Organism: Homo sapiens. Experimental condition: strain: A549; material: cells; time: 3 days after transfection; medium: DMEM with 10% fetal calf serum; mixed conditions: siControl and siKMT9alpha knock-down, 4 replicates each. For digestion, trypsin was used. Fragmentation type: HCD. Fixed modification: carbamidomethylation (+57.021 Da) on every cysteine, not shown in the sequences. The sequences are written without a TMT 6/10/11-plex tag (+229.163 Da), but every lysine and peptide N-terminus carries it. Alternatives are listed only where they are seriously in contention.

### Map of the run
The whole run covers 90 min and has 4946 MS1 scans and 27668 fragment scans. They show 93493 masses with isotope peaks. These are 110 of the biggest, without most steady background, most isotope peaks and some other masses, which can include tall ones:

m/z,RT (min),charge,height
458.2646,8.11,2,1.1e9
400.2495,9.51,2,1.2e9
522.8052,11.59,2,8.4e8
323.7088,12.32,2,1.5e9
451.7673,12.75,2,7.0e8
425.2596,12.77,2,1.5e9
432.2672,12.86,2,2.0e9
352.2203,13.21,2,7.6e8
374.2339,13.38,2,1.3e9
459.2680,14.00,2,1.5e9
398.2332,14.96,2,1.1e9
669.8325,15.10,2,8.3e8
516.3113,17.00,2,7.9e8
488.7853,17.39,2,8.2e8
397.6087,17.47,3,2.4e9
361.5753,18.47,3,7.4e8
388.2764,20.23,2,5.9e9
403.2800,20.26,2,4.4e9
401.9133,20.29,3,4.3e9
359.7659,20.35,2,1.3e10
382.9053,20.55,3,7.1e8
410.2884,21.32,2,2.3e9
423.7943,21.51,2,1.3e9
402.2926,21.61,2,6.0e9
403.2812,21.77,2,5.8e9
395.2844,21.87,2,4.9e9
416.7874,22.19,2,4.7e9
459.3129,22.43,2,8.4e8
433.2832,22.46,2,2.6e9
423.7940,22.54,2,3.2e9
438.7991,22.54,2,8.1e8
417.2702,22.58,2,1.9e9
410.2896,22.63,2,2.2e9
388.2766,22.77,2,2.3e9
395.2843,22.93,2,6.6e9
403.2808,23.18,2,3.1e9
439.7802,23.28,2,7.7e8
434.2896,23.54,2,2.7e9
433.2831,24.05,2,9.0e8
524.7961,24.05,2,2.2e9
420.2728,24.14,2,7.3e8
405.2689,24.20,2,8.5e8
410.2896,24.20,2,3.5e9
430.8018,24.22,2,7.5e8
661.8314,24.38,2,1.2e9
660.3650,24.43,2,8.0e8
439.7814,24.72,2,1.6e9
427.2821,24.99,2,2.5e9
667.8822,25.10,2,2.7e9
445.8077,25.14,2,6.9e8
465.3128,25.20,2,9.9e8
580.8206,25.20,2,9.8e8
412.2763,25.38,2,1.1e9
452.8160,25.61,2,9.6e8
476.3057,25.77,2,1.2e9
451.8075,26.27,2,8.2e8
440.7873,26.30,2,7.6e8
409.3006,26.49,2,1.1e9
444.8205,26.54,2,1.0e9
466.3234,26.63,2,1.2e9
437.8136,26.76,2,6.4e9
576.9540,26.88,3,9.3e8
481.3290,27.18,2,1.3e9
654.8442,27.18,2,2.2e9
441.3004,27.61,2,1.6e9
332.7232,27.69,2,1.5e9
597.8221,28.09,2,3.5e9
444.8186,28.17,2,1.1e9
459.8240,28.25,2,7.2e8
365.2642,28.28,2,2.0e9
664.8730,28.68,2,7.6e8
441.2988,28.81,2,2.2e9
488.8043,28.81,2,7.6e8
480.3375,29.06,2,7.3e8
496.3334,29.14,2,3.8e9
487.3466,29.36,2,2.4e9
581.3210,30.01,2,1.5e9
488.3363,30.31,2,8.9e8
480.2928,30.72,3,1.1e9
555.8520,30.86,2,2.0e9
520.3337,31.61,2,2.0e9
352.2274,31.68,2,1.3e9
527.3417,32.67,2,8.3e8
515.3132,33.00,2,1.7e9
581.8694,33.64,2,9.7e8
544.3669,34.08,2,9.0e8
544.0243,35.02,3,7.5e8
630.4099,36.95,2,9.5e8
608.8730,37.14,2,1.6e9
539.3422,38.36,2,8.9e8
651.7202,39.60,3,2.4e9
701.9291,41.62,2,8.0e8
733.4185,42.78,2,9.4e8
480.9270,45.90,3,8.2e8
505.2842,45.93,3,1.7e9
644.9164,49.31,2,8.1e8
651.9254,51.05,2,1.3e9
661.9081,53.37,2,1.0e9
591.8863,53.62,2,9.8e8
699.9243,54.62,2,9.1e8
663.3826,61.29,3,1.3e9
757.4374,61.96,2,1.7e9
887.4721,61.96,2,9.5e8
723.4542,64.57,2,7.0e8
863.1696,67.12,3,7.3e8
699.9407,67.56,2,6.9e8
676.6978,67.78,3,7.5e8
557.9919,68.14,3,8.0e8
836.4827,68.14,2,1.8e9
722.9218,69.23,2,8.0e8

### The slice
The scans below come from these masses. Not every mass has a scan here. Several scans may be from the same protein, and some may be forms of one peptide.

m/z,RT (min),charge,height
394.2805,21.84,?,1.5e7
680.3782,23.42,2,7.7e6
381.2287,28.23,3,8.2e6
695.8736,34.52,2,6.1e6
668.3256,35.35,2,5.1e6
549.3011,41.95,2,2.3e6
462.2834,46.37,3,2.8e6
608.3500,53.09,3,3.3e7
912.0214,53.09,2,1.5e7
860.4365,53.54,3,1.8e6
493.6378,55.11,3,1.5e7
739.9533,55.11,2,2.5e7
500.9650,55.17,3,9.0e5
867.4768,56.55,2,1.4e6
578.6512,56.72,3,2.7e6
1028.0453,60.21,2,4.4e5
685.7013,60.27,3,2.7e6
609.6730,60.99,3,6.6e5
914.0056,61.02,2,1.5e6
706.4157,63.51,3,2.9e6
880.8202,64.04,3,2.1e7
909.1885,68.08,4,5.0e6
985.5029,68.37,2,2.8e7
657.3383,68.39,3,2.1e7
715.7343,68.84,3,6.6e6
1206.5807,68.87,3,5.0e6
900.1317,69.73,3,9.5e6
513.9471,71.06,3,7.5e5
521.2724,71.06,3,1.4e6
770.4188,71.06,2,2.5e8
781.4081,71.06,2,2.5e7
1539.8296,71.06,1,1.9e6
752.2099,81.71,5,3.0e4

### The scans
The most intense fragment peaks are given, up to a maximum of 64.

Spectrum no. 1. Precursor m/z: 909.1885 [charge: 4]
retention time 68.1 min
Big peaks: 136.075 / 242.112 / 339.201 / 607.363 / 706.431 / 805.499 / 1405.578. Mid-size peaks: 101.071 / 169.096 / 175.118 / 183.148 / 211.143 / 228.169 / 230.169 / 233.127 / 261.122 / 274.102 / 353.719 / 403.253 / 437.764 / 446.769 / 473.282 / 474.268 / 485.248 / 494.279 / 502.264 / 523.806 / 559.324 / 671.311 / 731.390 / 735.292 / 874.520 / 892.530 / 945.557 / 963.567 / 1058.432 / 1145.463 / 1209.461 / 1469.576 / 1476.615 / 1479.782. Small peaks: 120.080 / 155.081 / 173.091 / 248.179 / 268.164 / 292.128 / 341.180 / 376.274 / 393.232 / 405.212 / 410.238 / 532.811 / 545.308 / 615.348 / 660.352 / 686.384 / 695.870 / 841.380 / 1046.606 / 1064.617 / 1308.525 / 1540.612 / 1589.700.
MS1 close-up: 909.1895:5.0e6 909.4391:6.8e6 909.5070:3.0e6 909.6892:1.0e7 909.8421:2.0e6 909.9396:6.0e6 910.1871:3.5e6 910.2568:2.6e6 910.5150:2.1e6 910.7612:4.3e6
Sequence: YTIVVSATASDAAPLQYLAPYSGCSM(+15.99)GEYFR, probability 99%
Source protein: ATP synthase F(1) complex subunit alpha, mitochondrial (ATP5F1A, P25705)
Explained peaks: b4 706.431, int(PLQ) 339.201, b5 805.499, b3 607.363, y12-CH4SO 1405.578, imm. Y 136.075, int(PL-CO) 183.148, b6 892.530, y12 1469.576, int(PY-CO) 233.127, int(PL) 211.143, int(PLQY) 502.264, imm. Q 101.071, y10-CH4SO 1145.463, y13-CH4SO 1476.615, b6-H2O 874.520, int(AP) 169.096, cleaved tag 230.169, b2 494.279, y1 175.118, y3 485.248, y9-CH4SO 1058.432, b7 963.567, b7-H2O 945.557, y5 671.311, int(ASD) 274.102, int(PY) 261.122, y10 1209.461, b13 1479.782, y12^2 735.292, int(AT) 173.091, b8-H2O 1046.606, int(LQY) 405.212, y13 1540.612, b8 1064.617, y11-CH4SO 1308.525, int(AT-H2O) 155.081, imm. F 120.080, int(APLQ) 410.238, int(QY) 292.128, y7-CH4SO 841.380, int(PLQYLA) 686.384, b1 393.232, y14-CH4SO 1589.700, int(PLQYL) 615.348

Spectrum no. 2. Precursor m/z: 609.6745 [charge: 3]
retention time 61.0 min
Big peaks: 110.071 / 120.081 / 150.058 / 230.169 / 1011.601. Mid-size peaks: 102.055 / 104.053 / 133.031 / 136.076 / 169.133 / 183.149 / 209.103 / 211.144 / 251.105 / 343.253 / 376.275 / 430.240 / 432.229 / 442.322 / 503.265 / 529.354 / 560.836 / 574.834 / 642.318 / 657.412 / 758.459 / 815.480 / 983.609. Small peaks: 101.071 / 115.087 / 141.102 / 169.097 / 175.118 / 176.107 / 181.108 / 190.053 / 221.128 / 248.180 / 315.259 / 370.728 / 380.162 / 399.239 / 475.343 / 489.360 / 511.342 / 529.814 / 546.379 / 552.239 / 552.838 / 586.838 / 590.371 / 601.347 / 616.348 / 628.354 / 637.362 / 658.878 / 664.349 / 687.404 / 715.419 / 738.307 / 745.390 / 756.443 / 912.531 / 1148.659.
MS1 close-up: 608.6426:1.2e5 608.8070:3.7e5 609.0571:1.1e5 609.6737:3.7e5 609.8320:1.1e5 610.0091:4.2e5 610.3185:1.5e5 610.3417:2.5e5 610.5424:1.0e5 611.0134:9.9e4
Sequence: LVSQTGPVHAPIFTM, probability 99%
Source protein: Interleukin enhancer-binding factor 3 (ILF3, Q12906)
Explained peaks: imm. H 110.071, imm. F 120.081, y1 150.058, b8 1011.601, cleaved tag 230.169, b9^2 574.834, b6 815.480, y2 251.105, imm. M 104.053, a8 983.609, int(PI-CO) 183.149, b2 442.322, b4 657.412, b1 343.253, int(HA) 209.103, b3 529.354, b5 758.459, int(PI) 211.144, imm. Q 101.071, a1 315.259, int(HA-CO) 181.108, b12^2 715.419, int(AP-CO) 141.102, b9 1148.659, b11^2 658.878, b10-H2O^2 601.347, y3-H2O 380.162, int(AP) 169.097, b7 912.531, b3-H2O 511.342

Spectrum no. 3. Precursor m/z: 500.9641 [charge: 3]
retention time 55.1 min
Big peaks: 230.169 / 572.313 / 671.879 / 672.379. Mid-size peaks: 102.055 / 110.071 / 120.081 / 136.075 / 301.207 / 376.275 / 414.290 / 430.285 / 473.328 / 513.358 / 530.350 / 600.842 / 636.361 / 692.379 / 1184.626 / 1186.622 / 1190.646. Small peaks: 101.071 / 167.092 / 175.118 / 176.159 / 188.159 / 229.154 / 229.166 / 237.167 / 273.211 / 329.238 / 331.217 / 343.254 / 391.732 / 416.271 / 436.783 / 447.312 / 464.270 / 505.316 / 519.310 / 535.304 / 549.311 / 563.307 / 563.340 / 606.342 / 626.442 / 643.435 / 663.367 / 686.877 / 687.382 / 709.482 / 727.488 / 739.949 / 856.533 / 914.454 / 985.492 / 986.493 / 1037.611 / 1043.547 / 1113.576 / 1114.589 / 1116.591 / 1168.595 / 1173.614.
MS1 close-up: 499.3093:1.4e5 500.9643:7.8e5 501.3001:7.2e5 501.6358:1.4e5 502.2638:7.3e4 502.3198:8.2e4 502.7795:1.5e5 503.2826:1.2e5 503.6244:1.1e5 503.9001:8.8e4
Sequence: AYAALAALEK with a sodium ion in place of a proton (+21.982 Da) (unlocalised), probability 35% or other, probability 65%
Source protein: Interleukin enhancer-binding factor 3 (ILF3, Q12906), if the peptide is right
Explained peaks: cleaved tag 230.169, y1 376.275, imm. Y 136.075, y9^2 600.842, b1 301.207, b4 606.342, a1 273.211, b2 464.270, y8 1037.611, y8^2 519.310, b3 535.304, y5^2 391.732

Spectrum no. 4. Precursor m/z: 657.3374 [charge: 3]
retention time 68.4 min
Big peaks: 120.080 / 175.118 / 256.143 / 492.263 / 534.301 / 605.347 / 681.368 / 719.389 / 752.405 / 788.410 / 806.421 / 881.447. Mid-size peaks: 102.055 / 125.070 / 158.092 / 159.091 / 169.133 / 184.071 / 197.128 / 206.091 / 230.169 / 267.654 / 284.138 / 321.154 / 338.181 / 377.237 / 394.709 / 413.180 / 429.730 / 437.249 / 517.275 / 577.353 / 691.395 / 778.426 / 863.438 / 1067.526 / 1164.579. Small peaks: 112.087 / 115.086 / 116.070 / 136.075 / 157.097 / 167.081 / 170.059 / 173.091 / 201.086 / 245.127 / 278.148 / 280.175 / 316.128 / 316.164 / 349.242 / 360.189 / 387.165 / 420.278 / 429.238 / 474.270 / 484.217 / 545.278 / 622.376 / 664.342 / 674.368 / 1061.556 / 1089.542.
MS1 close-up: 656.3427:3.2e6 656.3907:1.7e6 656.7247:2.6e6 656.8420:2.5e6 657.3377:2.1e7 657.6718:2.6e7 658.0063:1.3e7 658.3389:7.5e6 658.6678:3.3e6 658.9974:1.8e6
Sequence: FDLNSPWEAFPVYR, probability 99%
Source protein: NADH dehydrogenase [ubiquinone] iron-sulfur protein 3, mitochondrial (NDUFS3, O75489)
Explained peaks: b2 492.263, b4 719.389, y4 534.301, b5 806.421, y6 752.405, b3 605.347, b5-H2O 788.410, y7 881.447, y1 175.118, y5 681.368, imm. F 120.080, int(PW-CO) 256.143, int(PW) 284.138, a5 778.426, y2-NH3 321.154, y4-NH3 517.275, int(PV-CO) 169.133, y8 1067.526, imm. W 159.091, int(PV) 197.128, cleaved tag 230.169, a4 691.395, int(PWE) 413.180, b1 377.237, y2 338.181, y4^2 267.654, y7-H2O 863.438, imm. E 102.055, y9 1164.579, y1-NH3 158.092, a3 577.353, y3 437.249, imm. Y 136.075, int(WE) 316.128, int(PVY) 360.189, y5-NH3 664.342, int(AFP) 316.164, int(FP) 245.127, a1 349.242, int(EA) 201.086, b7 1089.542, int(WEA) 387.165, int(PWEA) 484.217, a7 1061.556, imm. R-NH3 112.087, int(EA-CO) 173.091

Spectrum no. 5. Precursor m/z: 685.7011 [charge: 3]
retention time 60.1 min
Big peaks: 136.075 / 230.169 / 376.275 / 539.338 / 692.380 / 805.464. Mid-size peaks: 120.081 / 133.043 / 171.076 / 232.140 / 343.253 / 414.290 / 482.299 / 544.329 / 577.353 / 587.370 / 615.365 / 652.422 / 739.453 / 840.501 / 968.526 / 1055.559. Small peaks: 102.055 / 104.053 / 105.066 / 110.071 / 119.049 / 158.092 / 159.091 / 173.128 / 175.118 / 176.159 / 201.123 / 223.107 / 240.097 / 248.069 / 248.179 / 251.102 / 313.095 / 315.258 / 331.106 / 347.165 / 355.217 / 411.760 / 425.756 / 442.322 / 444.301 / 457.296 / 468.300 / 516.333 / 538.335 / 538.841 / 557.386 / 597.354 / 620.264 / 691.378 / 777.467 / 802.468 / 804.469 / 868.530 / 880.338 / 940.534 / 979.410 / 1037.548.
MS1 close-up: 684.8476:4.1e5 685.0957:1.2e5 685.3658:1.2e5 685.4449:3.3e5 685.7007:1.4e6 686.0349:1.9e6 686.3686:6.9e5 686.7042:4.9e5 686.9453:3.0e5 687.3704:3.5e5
Sequence: LAYDLYSCTSIYK, probability 99%
Source protein: Dimethyladenosine transferase 2, mitochondrial (TFB2M, Q9H5Q4)
Explained peaks: imm. Y 136.075, b4 692.380, y2 539.338, b5 805.464, y1 376.275, cleaved tag 230.169, y4 739.453, y3 652.422, b6 968.526, b1 343.253, imm. C(cam) 133.043, b2 414.290, y5 840.501, b3 577.353, b7 1055.559, int(SI-CO) 173.128, a1 315.258, b7-H2O 1037.548, int(SC) 248.069, a6 940.534, a5 777.467, int(YS) 251.102, int(SI) 201.123, int(YS-CO) 223.107

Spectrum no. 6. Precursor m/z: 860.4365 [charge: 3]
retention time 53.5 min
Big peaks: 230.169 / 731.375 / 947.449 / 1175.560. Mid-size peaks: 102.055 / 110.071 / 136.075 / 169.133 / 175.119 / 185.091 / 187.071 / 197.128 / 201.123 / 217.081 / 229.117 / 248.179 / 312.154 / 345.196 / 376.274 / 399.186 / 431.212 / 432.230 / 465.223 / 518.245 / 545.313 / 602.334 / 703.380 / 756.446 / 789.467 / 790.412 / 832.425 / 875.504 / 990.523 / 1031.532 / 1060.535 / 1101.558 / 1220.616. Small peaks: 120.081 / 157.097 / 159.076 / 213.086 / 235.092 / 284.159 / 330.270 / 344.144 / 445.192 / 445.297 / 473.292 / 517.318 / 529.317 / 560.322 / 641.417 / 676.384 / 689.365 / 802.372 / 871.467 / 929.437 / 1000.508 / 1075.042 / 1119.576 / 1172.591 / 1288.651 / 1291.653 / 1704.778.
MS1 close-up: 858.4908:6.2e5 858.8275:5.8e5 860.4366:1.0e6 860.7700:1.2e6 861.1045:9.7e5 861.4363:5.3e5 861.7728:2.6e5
Sequence: DSLGETDIDIATEDKSPVDT, probability 99%
Source protein: 3',5'-cyclic-AMP phosphodiesterase 4B (PDE4B, Q07343)
Explained peaks: b9 1175.560, b7 947.449, cleaved tag 230.169, b5 731.375, int(PV-CO) 169.133, b3 545.313, b4 602.334, y2-H2O 217.081, int(SL) 201.123, int(PV) 197.128, y4 431.212, int(DI) 229.117, y1-H2O 102.055, int(PVD) 312.154, b6 832.425, int(SP) 185.091, y6 875.504, a5 703.380, b1 345.196, b8 1060.535, b2 432.230, y9 1220.616, int(GE) 187.071, y7 990.523, y5 518.245, y8-H2O 1101.558, b15^2 1031.532, int(SPVD) 399.186, int(SP-CO) 157.097, int(SPV) 284.159, y8 1119.576, b10 1288.651, y10 1291.653, int(DID) 344.144, int(TDID) 445.192, int(DK) 473.292, y2 235.092, int(DKS) 560.322, int(KS) 445.297, a3 517.318, int(EDKS) 689.365, int(KSPV) 641.417, b16^2 1075.042, b7-H2O 929.437, int(GE-CO) 159.076

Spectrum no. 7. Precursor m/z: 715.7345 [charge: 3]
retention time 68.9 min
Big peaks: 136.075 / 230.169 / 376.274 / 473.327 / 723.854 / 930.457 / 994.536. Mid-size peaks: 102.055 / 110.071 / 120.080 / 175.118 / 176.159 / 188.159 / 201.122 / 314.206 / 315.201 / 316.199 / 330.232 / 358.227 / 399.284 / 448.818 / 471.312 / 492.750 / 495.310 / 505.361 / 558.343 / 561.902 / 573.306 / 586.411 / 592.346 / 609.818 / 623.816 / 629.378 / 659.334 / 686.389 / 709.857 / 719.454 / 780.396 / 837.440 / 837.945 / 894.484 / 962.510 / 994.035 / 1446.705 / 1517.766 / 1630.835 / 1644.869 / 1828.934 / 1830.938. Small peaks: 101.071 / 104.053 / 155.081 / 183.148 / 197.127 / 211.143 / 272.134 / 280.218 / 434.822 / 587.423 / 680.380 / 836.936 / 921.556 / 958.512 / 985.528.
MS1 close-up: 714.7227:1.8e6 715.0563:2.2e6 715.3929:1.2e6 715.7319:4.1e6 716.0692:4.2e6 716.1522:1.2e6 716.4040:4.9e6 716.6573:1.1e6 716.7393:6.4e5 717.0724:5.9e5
Sequence: no peptide assigned

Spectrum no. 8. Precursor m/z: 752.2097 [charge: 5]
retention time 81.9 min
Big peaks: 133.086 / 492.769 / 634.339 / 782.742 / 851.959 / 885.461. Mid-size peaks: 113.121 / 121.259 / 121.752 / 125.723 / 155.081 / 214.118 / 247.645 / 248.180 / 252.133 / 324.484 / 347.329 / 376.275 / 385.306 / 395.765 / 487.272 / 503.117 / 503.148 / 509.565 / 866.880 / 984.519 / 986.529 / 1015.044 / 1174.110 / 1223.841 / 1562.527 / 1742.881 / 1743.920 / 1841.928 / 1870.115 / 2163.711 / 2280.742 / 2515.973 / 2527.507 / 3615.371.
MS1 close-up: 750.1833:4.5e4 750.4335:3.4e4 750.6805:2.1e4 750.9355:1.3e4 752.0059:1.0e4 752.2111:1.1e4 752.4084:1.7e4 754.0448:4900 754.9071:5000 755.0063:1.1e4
Sequence: no peptide assigned

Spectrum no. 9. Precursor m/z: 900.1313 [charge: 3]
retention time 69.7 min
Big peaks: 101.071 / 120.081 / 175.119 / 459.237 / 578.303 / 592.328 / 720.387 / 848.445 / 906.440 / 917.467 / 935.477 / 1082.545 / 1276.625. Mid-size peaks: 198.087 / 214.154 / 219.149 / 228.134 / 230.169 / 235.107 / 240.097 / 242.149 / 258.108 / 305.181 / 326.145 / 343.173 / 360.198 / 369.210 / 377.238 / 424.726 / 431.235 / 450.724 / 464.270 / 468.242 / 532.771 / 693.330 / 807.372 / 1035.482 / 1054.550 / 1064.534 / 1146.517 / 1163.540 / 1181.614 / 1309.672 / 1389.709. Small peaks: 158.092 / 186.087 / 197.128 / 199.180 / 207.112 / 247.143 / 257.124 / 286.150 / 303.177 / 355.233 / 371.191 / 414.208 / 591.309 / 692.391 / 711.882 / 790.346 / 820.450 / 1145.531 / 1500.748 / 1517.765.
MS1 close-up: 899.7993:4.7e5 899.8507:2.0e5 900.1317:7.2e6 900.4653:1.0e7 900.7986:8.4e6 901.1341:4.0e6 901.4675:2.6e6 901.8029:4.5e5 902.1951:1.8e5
Sequence: FSQQQSFVQILQEVNDFAGQR, probability 99%
Source protein: Cdc42-interacting protein 4 (TRIP10, Q15642)
Explained peaks: imm. F 120.081, y5 578.303, b6 935.477, b7 1082.545, b4 720.387, b6-H2O 917.467, imm. Q 101.071, b3 592.328, y8 906.440, y1 175.119, y11 1276.625, b5 848.445, y7 807.372, y10 1163.540, y9 1035.482, b8 1181.614, b9 1309.672, y3 360.198, int(QI) 242.149, int(VQ) 228.134, y4 431.235, y10-NH3 1146.517, y6 693.330, b2 464.270, int(QI-CO) 214.154, int(QE) 258.108, a7 1054.550, y12 1389.709, cleaved tag 230.169, b1 377.238, b7-H2O 1064.534, int(SF) 235.107, int(QE-H2O) 240.097, int(FV-CO) 219.149, y3-NH3 343.173, int(LQE) 371.191, y10-H2O 1145.531, int(SF-CO) 207.112, y13 1517.765, int(FV) 247.143, a4 692.391, int(QQ) 257.124, a5 820.450, int(QIL) 355.233, y7-NH3 790.346, y1-NH3 158.092, int(GQ) 186.087, y2 303.177, y2-NH3 286.150, y4-NH3 414.208, y13-NH3 1500.748

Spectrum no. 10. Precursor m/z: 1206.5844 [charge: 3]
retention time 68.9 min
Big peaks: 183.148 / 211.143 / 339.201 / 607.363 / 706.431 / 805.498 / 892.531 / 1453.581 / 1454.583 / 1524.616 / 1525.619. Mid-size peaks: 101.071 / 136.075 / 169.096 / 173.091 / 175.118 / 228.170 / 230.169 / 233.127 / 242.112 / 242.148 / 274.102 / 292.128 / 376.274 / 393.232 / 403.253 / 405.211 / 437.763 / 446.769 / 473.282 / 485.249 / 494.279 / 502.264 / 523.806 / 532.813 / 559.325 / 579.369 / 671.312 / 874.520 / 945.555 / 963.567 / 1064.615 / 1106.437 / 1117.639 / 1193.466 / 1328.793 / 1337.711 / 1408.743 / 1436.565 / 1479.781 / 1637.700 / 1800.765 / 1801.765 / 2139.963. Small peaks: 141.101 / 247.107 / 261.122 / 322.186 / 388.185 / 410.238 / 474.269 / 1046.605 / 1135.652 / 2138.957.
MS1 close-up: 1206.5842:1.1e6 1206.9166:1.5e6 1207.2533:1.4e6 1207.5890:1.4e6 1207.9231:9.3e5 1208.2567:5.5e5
Compared with scan 1, this peptide measures about 15.99 Da lighter. Recurring here: that scan's b5, b6, b7, b8, b13, y1, y3 and y5. Shifted by that mass: scan 1's y10 to 1193.466, y12 to 1453.581, y13 to 1524.616.
Sequence: YTIVVSATASDAAPLQYLAPYSGCSMGEYFR, probability 99%
Source protein: ATP synthase F(1) complex subunit alpha, mitochondrial (ATP5F1A, P25705)
Explained peaks: b4 706.431, y12+i 1454.583, y12 1453.581, b5 805.498, int(PLQ) 339.201, b3 607.363, int(PL-CO) 183.148, int(PL) 211.143, y13+i 1525.619, y13 1524.616, b6 892.531, y1 175.118, b13 1479.781, b2 494.279, cleaved tag 230.169, b12 1408.743, int(PLQY) 502.264, imm. Q 101.071, b11 1337.711, b7 963.567, imm. Y 136.075, b7-H2O 945.555, y3 485.249, b8 1064.615, int(PY-CO) 233.127, y10 1193.466, y9 1106.437, y18+i 2139.963, int(AP) 169.096, y15+i 1801.765, y14 1637.700, b1 393.232, b9-H2O 1117.639, b6-H2O 874.520, int(QY) 292.128, y5 671.312, int(LQY) 405.211, y15 1800.765, int(ASD) 274.102, a3 579.369, y12-NH3 1436.565, int(LQ) 242.148, int(AT) 173.091, int(PY) 261.122, b8-H2O 1046.605, b9 1135.652, y2 322.186, y18 2138.957, int(APLQ) 410.238, int(AP-CO) 141.101

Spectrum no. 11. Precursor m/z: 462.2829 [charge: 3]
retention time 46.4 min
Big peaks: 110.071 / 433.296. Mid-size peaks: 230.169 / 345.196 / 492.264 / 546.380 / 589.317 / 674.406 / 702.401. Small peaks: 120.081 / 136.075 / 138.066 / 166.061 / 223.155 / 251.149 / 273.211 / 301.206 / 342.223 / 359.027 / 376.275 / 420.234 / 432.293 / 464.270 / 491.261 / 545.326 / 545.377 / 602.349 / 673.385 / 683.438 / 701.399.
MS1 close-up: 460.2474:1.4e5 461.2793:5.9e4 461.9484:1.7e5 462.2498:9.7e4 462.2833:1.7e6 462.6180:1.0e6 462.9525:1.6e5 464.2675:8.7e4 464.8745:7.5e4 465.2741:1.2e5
Sequence: DFPLHLGK, probability 99%
Source protein: Mediator of DNA damage checkpoint protein 1 (MDC1, Q14676)
Explained peaks: imm. H 110.071, y2 433.296, b2 492.264, b4 702.401, y3 546.380, b3 589.317, a4 674.406, b1 345.196, cleaved tag 230.169, a2 464.270, y1 376.275, int(LH-CO) 223.155, int(LH) 251.149, y4 683.438, imm. F 120.081, y4^2 342.223, b5^2 420.234

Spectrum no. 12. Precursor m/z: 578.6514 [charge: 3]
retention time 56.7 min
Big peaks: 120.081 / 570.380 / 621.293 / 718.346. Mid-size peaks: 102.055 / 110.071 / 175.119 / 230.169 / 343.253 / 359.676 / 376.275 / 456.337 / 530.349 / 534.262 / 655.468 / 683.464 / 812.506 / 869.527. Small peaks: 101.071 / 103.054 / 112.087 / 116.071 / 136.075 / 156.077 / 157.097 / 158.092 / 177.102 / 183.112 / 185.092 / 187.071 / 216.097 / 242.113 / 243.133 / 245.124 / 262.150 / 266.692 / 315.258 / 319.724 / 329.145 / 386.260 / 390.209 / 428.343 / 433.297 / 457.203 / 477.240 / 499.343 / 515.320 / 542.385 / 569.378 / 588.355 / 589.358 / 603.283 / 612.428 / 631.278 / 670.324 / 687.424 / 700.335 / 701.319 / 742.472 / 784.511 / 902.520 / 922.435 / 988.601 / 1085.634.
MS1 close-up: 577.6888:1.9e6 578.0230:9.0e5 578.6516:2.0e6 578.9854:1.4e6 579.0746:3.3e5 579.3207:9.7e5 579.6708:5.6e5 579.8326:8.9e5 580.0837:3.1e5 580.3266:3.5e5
Sequence: LLNLEGFPSGSQSR, probability 99%
Source protein: ATP-dependent RNA helicase SUPV3L1, mitochondrial (SUPV3L1, Q8IYB8)
Explained peaks: imm. F 120.081, y7 718.346, b3 570.380, y6 621.293, b6 869.527, b4 683.464, imm. E 102.055, cleaved tag 230.169, b1 343.253, b2 456.337, b5 812.506, y5 534.262, y1 175.119, y7^2 359.676, a4 655.468, y9 922.435, a1 315.258, int(PS-CO) 157.097, y7-H2O 700.335, int(PS) 185.092, a3 542.385, y7-NH3 701.319, imm. Q 101.071, a5 784.511, y1-NH3 158.092, y2 262.150, y2-NH3 245.124, y6-H2O 603.283, a2 428.343, int(LE) 243.133, int(PSGS) 329.145, imm. R-NH3 112.087, int(PSGSQ) 457.203, y4 477.240, int(EG) 187.071, y3 390.209, int(PSG) 242.113, int(SQ) 216.097

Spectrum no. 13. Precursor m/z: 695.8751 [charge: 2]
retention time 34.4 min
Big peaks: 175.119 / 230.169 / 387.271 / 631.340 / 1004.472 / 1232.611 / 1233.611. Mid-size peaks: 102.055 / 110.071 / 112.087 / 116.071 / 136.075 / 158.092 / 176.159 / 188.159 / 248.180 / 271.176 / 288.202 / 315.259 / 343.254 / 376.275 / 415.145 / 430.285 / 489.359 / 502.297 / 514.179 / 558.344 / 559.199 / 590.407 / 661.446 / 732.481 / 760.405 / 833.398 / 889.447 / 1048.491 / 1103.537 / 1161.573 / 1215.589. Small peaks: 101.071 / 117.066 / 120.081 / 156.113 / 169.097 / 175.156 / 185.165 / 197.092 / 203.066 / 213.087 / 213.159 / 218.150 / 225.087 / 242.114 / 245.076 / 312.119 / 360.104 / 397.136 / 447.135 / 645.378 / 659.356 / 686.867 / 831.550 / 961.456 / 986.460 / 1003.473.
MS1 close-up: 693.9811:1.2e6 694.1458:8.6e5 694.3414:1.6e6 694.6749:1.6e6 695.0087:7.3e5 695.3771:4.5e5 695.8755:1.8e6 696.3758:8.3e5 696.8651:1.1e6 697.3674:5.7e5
Sequence: LSQSDEDVIR, probability 99%
Source protein: WD repeat-containing protein 26 (WDR26, Q9H7D7)
Explained peaks: cleaved tag 230.169, y1 175.119, b7 1004.472, y3 387.271, y5 631.340, b5 760.405, b1 343.254, y9 1048.491, a1 315.259, y2-NH3 271.176, imm. E 102.055, b2 430.285, b8 1103.537, y4 502.297, b3 558.344, y1-NH3 158.092, b6 889.447, y2 288.202, y7 833.398, imm. R-NH3 112.087, int(DE) 245.076, b4 645.378, p-H2O^2 686.867, int(SD) 203.066, imm. Q 101.071, int(VI) 213.159, int(VI-CO) 185.165, int(SDED) 447.135, y8 961.456, int(DED) 360.104, b7-H2O 986.460

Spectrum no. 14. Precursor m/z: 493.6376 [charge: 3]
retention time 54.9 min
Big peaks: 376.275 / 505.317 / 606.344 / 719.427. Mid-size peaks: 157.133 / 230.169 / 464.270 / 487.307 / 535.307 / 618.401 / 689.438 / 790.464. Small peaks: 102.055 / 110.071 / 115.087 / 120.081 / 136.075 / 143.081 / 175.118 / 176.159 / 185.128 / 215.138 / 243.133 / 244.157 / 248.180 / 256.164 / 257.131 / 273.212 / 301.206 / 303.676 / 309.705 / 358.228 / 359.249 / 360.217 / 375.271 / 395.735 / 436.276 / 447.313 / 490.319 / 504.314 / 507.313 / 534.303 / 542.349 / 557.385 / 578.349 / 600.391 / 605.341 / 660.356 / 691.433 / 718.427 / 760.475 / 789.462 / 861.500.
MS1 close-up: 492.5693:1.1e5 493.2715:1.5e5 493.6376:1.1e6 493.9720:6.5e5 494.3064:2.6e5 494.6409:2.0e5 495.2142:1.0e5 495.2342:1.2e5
Sequence: AYAALAALEK, probability 99%
Source protein: Interleukin enhancer-binding factor 3 (ILF3, Q12906)
Explained peaks: b4 606.344, y2 505.317, b5 719.427, y1 376.275, b3 535.307, y3 618.401, b6 790.464, cleaved tag 230.169, y4 689.438, int(AL-CO) 157.133, b2 464.270, y2-H2O 487.307, b7 861.500, b1 301.206, a4 578.349, y5 760.475, a5 691.433, int(AL) 185.128, a3 507.313, int(LE-CO) 215.138, int(AA-CO) 115.087, imm. E 102.055, imm. Y 136.075, a1 273.212, y2-H2O^2 244.157, int(AA) 143.081, int(LE) 243.133, a2 436.276, y3^2 309.705, y3-H2O 600.391, int(AAL) 256.164, y1-NH3 359.249

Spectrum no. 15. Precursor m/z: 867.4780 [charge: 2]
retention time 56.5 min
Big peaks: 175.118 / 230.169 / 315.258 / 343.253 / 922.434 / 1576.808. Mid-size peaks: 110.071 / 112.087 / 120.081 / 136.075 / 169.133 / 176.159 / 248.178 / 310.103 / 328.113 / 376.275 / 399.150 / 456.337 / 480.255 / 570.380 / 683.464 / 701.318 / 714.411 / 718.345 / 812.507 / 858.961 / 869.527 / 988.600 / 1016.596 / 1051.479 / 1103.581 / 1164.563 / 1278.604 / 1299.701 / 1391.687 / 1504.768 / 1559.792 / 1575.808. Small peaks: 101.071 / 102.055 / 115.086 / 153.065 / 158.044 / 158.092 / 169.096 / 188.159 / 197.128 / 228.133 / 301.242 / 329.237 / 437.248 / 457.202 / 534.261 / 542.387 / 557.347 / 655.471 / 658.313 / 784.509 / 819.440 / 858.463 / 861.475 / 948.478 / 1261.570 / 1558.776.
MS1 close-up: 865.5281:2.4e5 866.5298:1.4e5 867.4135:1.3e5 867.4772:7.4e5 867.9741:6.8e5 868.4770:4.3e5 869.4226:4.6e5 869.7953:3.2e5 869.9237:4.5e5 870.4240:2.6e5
Same neutral mass as scan 12, in a different charge state and at about the same time. Shared peaks include scan 12's b3, b4, b5, b6, y1, y5, y7 and y9.
Sequence: LLNLEGFPSGSQSR, probability 90%
Source protein: ATP-dependent RNA helicase SUPV3L1, mitochondrial (SUPV3L1, Q8IYB8)
Explained peaks: cleaved tag 230.169, b1 343.253, y9 922.434, y1 175.118, a1 315.258, b3 570.380, y13 1391.687, y7 718.345, b6 869.527, y12 1278.604, b2 456.337, b7 1016.596, imm. F 120.081, y7-NH3 701.318, b5 812.507, b4 683.464, a7 988.600, y10 1051.479, p-NH3^2 858.961, y11 1164.563, imm. R-NH3 112.087, imm. Q 101.071, p-H2O^2 858.463, a4 655.471, y1-NH3 158.092, a3 542.387, y5 534.261, int(PSGSQ) 457.202, int(LN) 228.133, imm. E 102.055, a5 784.509, y12-NH3 1261.570

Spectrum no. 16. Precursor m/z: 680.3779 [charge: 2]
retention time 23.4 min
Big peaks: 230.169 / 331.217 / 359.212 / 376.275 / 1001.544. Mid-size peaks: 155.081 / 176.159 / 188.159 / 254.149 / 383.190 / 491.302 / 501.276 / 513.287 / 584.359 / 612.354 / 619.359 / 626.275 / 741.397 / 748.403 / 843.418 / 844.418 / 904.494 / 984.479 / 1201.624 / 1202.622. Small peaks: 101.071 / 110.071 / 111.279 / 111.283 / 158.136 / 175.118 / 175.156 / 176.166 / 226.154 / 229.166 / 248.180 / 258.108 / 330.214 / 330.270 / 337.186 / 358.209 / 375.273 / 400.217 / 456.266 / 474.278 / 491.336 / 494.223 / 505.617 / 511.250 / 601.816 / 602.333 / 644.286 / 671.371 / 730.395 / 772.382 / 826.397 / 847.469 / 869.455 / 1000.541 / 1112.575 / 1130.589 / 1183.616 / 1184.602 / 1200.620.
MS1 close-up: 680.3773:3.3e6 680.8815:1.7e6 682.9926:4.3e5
Sequence: EPGVEQDK, probability 99%
Source protein: Discoidin, CUB and LCCL domain-containing protein 2 (DCBLD2, Q96PD2)
Explained peaks: cleaved tag 230.169, y7 1001.544, b1 359.212, y1 376.275, a1 331.217, y4 748.403, y3 619.359, y7^2 501.276, y2 491.302, int(PG) 155.081, b7 984.479, y6 904.494, b3 513.287, b4 612.354, int(PGVE) 383.190, int(PGV) 254.149, b5 741.397, int(PGVEQD) 626.275, a4 584.359, p-H2O^2 671.371, b2 456.266, b6 869.455, y5 847.469, y3-NH3 602.333, int(PGVEQ) 511.250, y4-H2O 730.395, int(EQ) 258.108, y2-NH3 474.278, imm. Q 101.071

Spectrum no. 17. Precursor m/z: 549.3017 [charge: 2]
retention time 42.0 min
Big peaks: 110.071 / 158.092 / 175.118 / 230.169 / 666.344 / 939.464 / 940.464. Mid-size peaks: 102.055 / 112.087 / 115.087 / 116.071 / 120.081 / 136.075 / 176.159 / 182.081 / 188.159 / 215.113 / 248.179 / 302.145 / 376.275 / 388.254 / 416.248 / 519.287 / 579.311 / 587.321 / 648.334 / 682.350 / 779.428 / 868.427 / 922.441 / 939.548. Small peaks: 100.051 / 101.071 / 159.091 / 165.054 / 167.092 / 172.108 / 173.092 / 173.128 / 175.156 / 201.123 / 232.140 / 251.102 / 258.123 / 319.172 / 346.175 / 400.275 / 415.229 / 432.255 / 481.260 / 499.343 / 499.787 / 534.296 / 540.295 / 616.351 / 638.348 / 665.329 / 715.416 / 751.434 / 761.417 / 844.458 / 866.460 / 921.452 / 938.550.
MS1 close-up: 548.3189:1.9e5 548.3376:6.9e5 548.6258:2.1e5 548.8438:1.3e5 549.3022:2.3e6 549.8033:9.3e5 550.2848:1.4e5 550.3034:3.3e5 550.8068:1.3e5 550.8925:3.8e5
Sequence: WYSLSGR, probability 99%
Source protein: Toll-interacting protein (TOLLIP, Q9H0E2)
Explained peaks: cleaved tag 230.169, y1 175.118, b3 666.344, y1-NH3 158.092, imm. Y 136.075, y6 682.350, b1 416.248, imm. R-NH3 112.087, b2 579.311, y3-NH3 302.145, y2-NH3 215.113, y5 519.287, a1 388.254, b4 779.428, b3-H2O 648.334, y2 232.140, b5 866.460, imm. W 159.091, a4 751.434, y3 319.172, p-H2O^2 540.295, a3 638.348, b4-H2O 761.417, y4 432.255, y4-NH3 415.229, y6-NH3 665.329

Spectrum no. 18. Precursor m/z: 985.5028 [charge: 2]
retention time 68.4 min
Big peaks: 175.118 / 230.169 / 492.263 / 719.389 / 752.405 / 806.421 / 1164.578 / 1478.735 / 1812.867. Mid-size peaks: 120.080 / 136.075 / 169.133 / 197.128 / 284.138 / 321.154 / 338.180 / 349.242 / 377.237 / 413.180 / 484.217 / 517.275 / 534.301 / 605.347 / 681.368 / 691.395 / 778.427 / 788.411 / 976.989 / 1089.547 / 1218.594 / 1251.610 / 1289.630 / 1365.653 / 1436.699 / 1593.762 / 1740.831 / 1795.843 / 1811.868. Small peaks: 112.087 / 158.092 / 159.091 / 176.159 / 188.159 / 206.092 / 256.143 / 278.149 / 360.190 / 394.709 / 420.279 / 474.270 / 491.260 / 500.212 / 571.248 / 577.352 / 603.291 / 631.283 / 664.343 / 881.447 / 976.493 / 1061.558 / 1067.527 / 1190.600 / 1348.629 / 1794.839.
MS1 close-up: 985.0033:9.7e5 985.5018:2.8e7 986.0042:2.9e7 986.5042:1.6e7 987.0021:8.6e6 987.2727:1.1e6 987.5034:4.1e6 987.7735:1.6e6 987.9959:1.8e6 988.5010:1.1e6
Same neutral mass as scan 4, at another charge and at about the same time. Recurring here: scan 4's y1, y2, y4, y5, y6, y7, y8 and y9.
Sequence: FDLNSPWEAFPVYR, probability 99%
Source protein: NADH dehydrogenase [ubiquinone] iron-sulfur protein 3, mitochondrial (NDUFS3, O75489)
Explained peaks: b2 492.263, cleaved tag 230.169, y1 175.118, b4 719.389, b5 806.421, y12 1478.735, y9 1164.578, y6 752.405, y4 534.301, y4-NH3 517.275, b3 605.347, y2-NH3 321.154, b1 377.237, y10 1251.610, y11 1365.653, int(PWE) 413.180, b8 1218.594, y13 1593.762, a5 778.427, a1 349.242, b9 1289.630, imm. F 120.080, int(PV-CO) 169.133, int(PV) 197.128, int(PW) 284.138, int(PWEA) 484.217, b5-H2O 788.411, y5 681.368, y2 338.180, a4 691.395, b7 1089.547, imm. Y 136.075, b10 1436.699, p-NH3^2 976.989, y7 881.447, y1-NH3 158.092, int(PW-CO) 256.143, a3 577.352, int(PVY) 360.190, y8 1067.527, int(PWEAF) 631.283, imm. R-NH3 112.087, y5-NH3 664.343, a7 1061.558, y11-NH3 1348.629, imm. W 159.091, a8 1190.600, int(SPWE) 500.212, p-H2O^2 976.493

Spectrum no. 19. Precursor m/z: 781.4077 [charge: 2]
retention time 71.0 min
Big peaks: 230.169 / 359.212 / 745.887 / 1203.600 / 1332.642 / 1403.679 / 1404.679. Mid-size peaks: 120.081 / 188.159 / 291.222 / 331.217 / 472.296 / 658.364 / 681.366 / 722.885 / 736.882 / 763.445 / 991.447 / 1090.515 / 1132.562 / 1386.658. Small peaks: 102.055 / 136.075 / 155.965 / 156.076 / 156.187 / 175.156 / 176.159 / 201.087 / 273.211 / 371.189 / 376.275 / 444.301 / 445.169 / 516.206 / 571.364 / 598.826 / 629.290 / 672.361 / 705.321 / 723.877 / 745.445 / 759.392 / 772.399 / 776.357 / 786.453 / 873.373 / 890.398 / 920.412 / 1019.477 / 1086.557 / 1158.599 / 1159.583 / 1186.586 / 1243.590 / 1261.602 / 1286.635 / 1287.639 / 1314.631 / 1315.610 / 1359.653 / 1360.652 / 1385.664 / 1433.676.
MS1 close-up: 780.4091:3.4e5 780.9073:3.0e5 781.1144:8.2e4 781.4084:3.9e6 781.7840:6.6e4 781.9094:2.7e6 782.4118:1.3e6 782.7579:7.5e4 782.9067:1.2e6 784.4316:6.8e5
Sequence: EIVTNFLAGFEA, carrying a sodium ion in place of a proton (+21.982 Da) at an undetermined site, probability 90%
Source protein: ATP synthase F(1) complex subunit alpha, mitochondrial (ATP5F1A, P25705)
Explained peaks: cleaved tag 230.169, b1 359.212, y11 1203.600, a1 331.217, y10 1090.515, b2 472.296, y9 991.447, imm. F 120.081, y7 776.357, a2 444.301, y8-NH3 873.373, y8 890.398, p-H2O^2 772.399, b3 571.364, y5 516.206, y4 445.169, y6 629.290, b5 786.453, imm. E 102.055

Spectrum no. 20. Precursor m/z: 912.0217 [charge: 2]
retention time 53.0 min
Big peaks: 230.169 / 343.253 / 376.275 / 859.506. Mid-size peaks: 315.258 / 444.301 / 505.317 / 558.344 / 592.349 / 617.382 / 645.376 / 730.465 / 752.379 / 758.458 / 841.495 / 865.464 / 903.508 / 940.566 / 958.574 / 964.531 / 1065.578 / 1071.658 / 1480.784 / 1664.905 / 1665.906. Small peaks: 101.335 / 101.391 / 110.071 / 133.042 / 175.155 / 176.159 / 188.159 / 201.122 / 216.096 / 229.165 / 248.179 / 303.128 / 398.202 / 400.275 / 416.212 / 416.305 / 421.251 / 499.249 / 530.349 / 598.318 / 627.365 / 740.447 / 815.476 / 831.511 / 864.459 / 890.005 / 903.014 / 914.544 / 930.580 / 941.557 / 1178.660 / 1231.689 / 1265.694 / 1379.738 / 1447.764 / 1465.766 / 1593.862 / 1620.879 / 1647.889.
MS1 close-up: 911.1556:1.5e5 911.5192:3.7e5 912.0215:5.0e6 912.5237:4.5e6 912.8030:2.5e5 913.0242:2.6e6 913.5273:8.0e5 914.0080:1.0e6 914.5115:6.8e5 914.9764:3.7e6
Sequence: ITNSLTVLCSEK, probability 99%
Source protein: Eukaryotic translation initiation factor 3 subunit J (EIF3J, O75822)
Explained peaks: cleaved tag 230.169, y1 376.275, b1 343.253, b6 859.506, y5 865.464, y4 752.379, a1 315.258, b4 645.376, y7 1065.578, b5 758.458, y3 592.349, b7 958.574, b8 1071.658, y11 1480.784, b3 558.344, y6 964.531, b2 444.301, b7-H2O 940.566, p-NH3^2 903.508, a4 617.382, b6-H2O 841.495, y2 505.317, a5 730.465, p-H2O^2 903.014, y9 1265.694, y8 1178.660, y10 1379.738, b9 1231.689, a7 930.580, a3 530.349, b7-NH3 941.557, b4-H2O 627.365, b11 1447.764, b5-H2O 740.447, int(TN) 216.096, int(TNS) 303.128, int(SL) 201.122, a6 831.511, a2 416.305, int(TNSL) 416.212, imm. C(cam) 133.042

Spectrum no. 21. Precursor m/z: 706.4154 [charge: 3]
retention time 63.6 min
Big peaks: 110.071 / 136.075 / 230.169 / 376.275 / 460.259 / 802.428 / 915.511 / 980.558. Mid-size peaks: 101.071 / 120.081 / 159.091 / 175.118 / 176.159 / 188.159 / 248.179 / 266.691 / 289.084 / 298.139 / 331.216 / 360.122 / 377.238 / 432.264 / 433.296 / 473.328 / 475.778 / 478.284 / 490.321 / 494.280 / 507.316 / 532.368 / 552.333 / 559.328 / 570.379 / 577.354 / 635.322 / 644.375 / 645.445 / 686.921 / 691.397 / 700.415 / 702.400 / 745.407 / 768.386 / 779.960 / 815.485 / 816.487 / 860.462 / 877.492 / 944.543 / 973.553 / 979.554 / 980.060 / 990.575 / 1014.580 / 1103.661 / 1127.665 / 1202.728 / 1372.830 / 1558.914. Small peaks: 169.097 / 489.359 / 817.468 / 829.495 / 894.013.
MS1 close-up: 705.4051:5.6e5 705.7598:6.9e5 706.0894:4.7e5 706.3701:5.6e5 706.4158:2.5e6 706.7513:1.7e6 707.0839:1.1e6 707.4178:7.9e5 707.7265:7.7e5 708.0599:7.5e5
Sequence: TEVWGLVLLSEEKR, probability 99%
Source protein: WD repeat-containing protein 3 (WDR3, Q9UNX4)
Explained peaks: cleaved tag 230.169, b5 802.428, b6 915.511, b2 460.259, y1 175.118, b3 559.328, b7 1014.580, y7 1103.661, y2^2 266.691, b1 331.216, y5 877.492, y6 990.575, y5-NH3 860.462, imm. W 159.091, y10 1372.830, y8 1202.728, y11^2 779.960, b4 745.407, y10^2 686.921, p-H2O^3 700.415, y6-NH3 973.553, b8 1127.665, y11 1558.914, y7^2 552.333, a2 432.264, y12^2 829.495, y13^2 894.013

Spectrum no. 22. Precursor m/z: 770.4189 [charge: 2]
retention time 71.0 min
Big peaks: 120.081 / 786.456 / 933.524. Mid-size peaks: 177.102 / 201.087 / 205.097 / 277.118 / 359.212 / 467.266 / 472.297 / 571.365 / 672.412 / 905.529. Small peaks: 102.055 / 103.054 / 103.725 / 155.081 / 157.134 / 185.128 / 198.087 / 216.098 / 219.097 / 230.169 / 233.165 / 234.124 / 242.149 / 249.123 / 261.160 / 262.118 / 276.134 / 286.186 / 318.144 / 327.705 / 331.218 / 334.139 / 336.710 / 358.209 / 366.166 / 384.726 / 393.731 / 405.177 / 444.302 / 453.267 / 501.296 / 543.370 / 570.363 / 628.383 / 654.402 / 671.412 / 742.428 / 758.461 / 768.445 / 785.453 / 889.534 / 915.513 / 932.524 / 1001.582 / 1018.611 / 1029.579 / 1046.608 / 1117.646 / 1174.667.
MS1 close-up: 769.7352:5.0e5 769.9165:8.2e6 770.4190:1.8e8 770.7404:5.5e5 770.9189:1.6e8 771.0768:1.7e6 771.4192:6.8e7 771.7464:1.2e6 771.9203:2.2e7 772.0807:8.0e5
Relative to scan 19, this peptide measures about 21.98 Da lighter. Shared peaks include scan 19's b1, b2, b3 and b5.
Sequence: EIVTNFLAGFEA, probability 99%
Source protein: ATP synthase F(1) complex subunit alpha, mitochondrial (ATP5F1A, P25705)
Explained peaks: imm. F 120.081, b5 786.456, b6 933.524, y2-H2O 201.087, b3 571.365, b2 472.297, int(GF-CO) 177.102, b4 672.412, a6 905.529, b1 359.212, int(GF) 205.097, int(FE) 277.118, b7 1046.608, b5-H2O 768.445, b4-H2O 654.402, int(FE-CO) 249.123, a5 758.461, y2 219.097, a2 444.302, int(TN) 216.098, b9 1174.667, b8 1117.646, int(LA) 185.128, int(AGF) 276.134, a3 543.370, int(TN-H2O) 198.087, imm. E 102.055, int(LAG) 242.149, y4-H2O 405.177, cleaved tag 230.169, int(FL-CO) 233.165, a7 1018.611, int(NF-CO) 234.124, int(GFE) 334.139, int(FL) 261.160, a1 331.218, b7-NH3 1029.579, b6-H2O 915.513, int(LA-CO) 157.134, y3 366.166, int(NF) 262.118

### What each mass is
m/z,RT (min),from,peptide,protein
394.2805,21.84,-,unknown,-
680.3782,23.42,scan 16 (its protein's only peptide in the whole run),EPGVEQDK,DCBLD2 (rests on one peptide)
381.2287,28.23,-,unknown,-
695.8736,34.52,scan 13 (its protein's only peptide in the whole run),LSQSDEDVIR,WDR26 (rests on one peptide)
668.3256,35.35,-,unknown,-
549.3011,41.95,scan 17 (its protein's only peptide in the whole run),WYSLSGR,TOLLIP (rests on one peptide)
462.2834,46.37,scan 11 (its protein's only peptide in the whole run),DFPLHLGK,MDC1 (rests on one peptide)
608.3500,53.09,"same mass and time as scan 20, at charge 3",ITNSLTVLCSEK,EIF3J
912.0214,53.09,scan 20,ITNSLTVLCSEK,EIF3J
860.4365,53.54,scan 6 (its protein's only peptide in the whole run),DSLGETDIDIATEDKSPVDT,PDE4B (rests on one peptide)
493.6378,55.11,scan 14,AYAALAALEK,ILF3
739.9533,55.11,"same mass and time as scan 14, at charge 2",AYAALAALEK,ILF3
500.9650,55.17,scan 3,"AYAALAALEK plus a sodium ion in place of a proton (+21.982 Da), site not determined (only a guess)","ILF3, if the peptide is right"
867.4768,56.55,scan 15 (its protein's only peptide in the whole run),LLNLEGFPSGSQSR,SUPV3L1 (rests on one peptide)
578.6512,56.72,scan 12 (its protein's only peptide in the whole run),LLNLEGFPSGSQSR,SUPV3L1 (rests on one peptide)
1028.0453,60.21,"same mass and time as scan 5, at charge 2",LAYDLYSCTSIYK,TFB2M
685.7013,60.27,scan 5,LAYDLYSCTSIYK,TFB2M
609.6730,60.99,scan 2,LVSQTGPVHAPIFTM,ILF3
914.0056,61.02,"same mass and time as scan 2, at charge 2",LVSQTGPVHAPIFTM,ILF3
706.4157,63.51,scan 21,TEVWGLVLLSEEKR,WDR3
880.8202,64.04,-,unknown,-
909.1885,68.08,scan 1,YTIVVSATASDAAPLQYLAPYSGCSM(+15.99)GEYFR,ATP5F1A
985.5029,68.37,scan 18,FDLNSPWEAFPVYR,NDUFS3
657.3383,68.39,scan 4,FDLNSPWEAFPVYR,NDUFS3
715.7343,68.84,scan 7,unknown,-
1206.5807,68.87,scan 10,YTIVVSATASDAAPLQYLAPYSGCSMGEYFR,ATP5F1A
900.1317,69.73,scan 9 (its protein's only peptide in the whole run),FSQQQSFVQILQEVNDFAGQR,TRIP10 (rests on one peptide)
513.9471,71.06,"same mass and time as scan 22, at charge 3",EIVTNFLAGFEA,ATP5F1A
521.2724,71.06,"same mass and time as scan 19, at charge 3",EIVTNFLAGFEA + a sodium ion in place of a proton (+21.982 Da) (site open),ATP5F1A
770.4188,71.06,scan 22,EIVTNFLAGFEA,ATP5F1A
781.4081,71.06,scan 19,EIVTNFLAGFEA with a sodium ion in place of a proton (+21.982 Da); the site is not settled,ATP5F1A
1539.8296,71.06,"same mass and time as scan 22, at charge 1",EIVTNFLAGFEA,ATP5F1A
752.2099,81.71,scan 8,unknown,-

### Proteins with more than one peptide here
- Scans 1, 10, 19 and 22: 2 peptides of ATP synthase F(1) complex subunit alpha, mitochondrial (ATP5F1A, P25705). These scans cover residues 271-301 and 542-553 of its 553 residues.
- Scans 2 and 14: 2 peptides of Interleukin enhancer-binding factor 3 (ILF3, Q12906). These scans cover residues 420-434 and 578-587 of its 894 residues. Scan 3 may belong here too.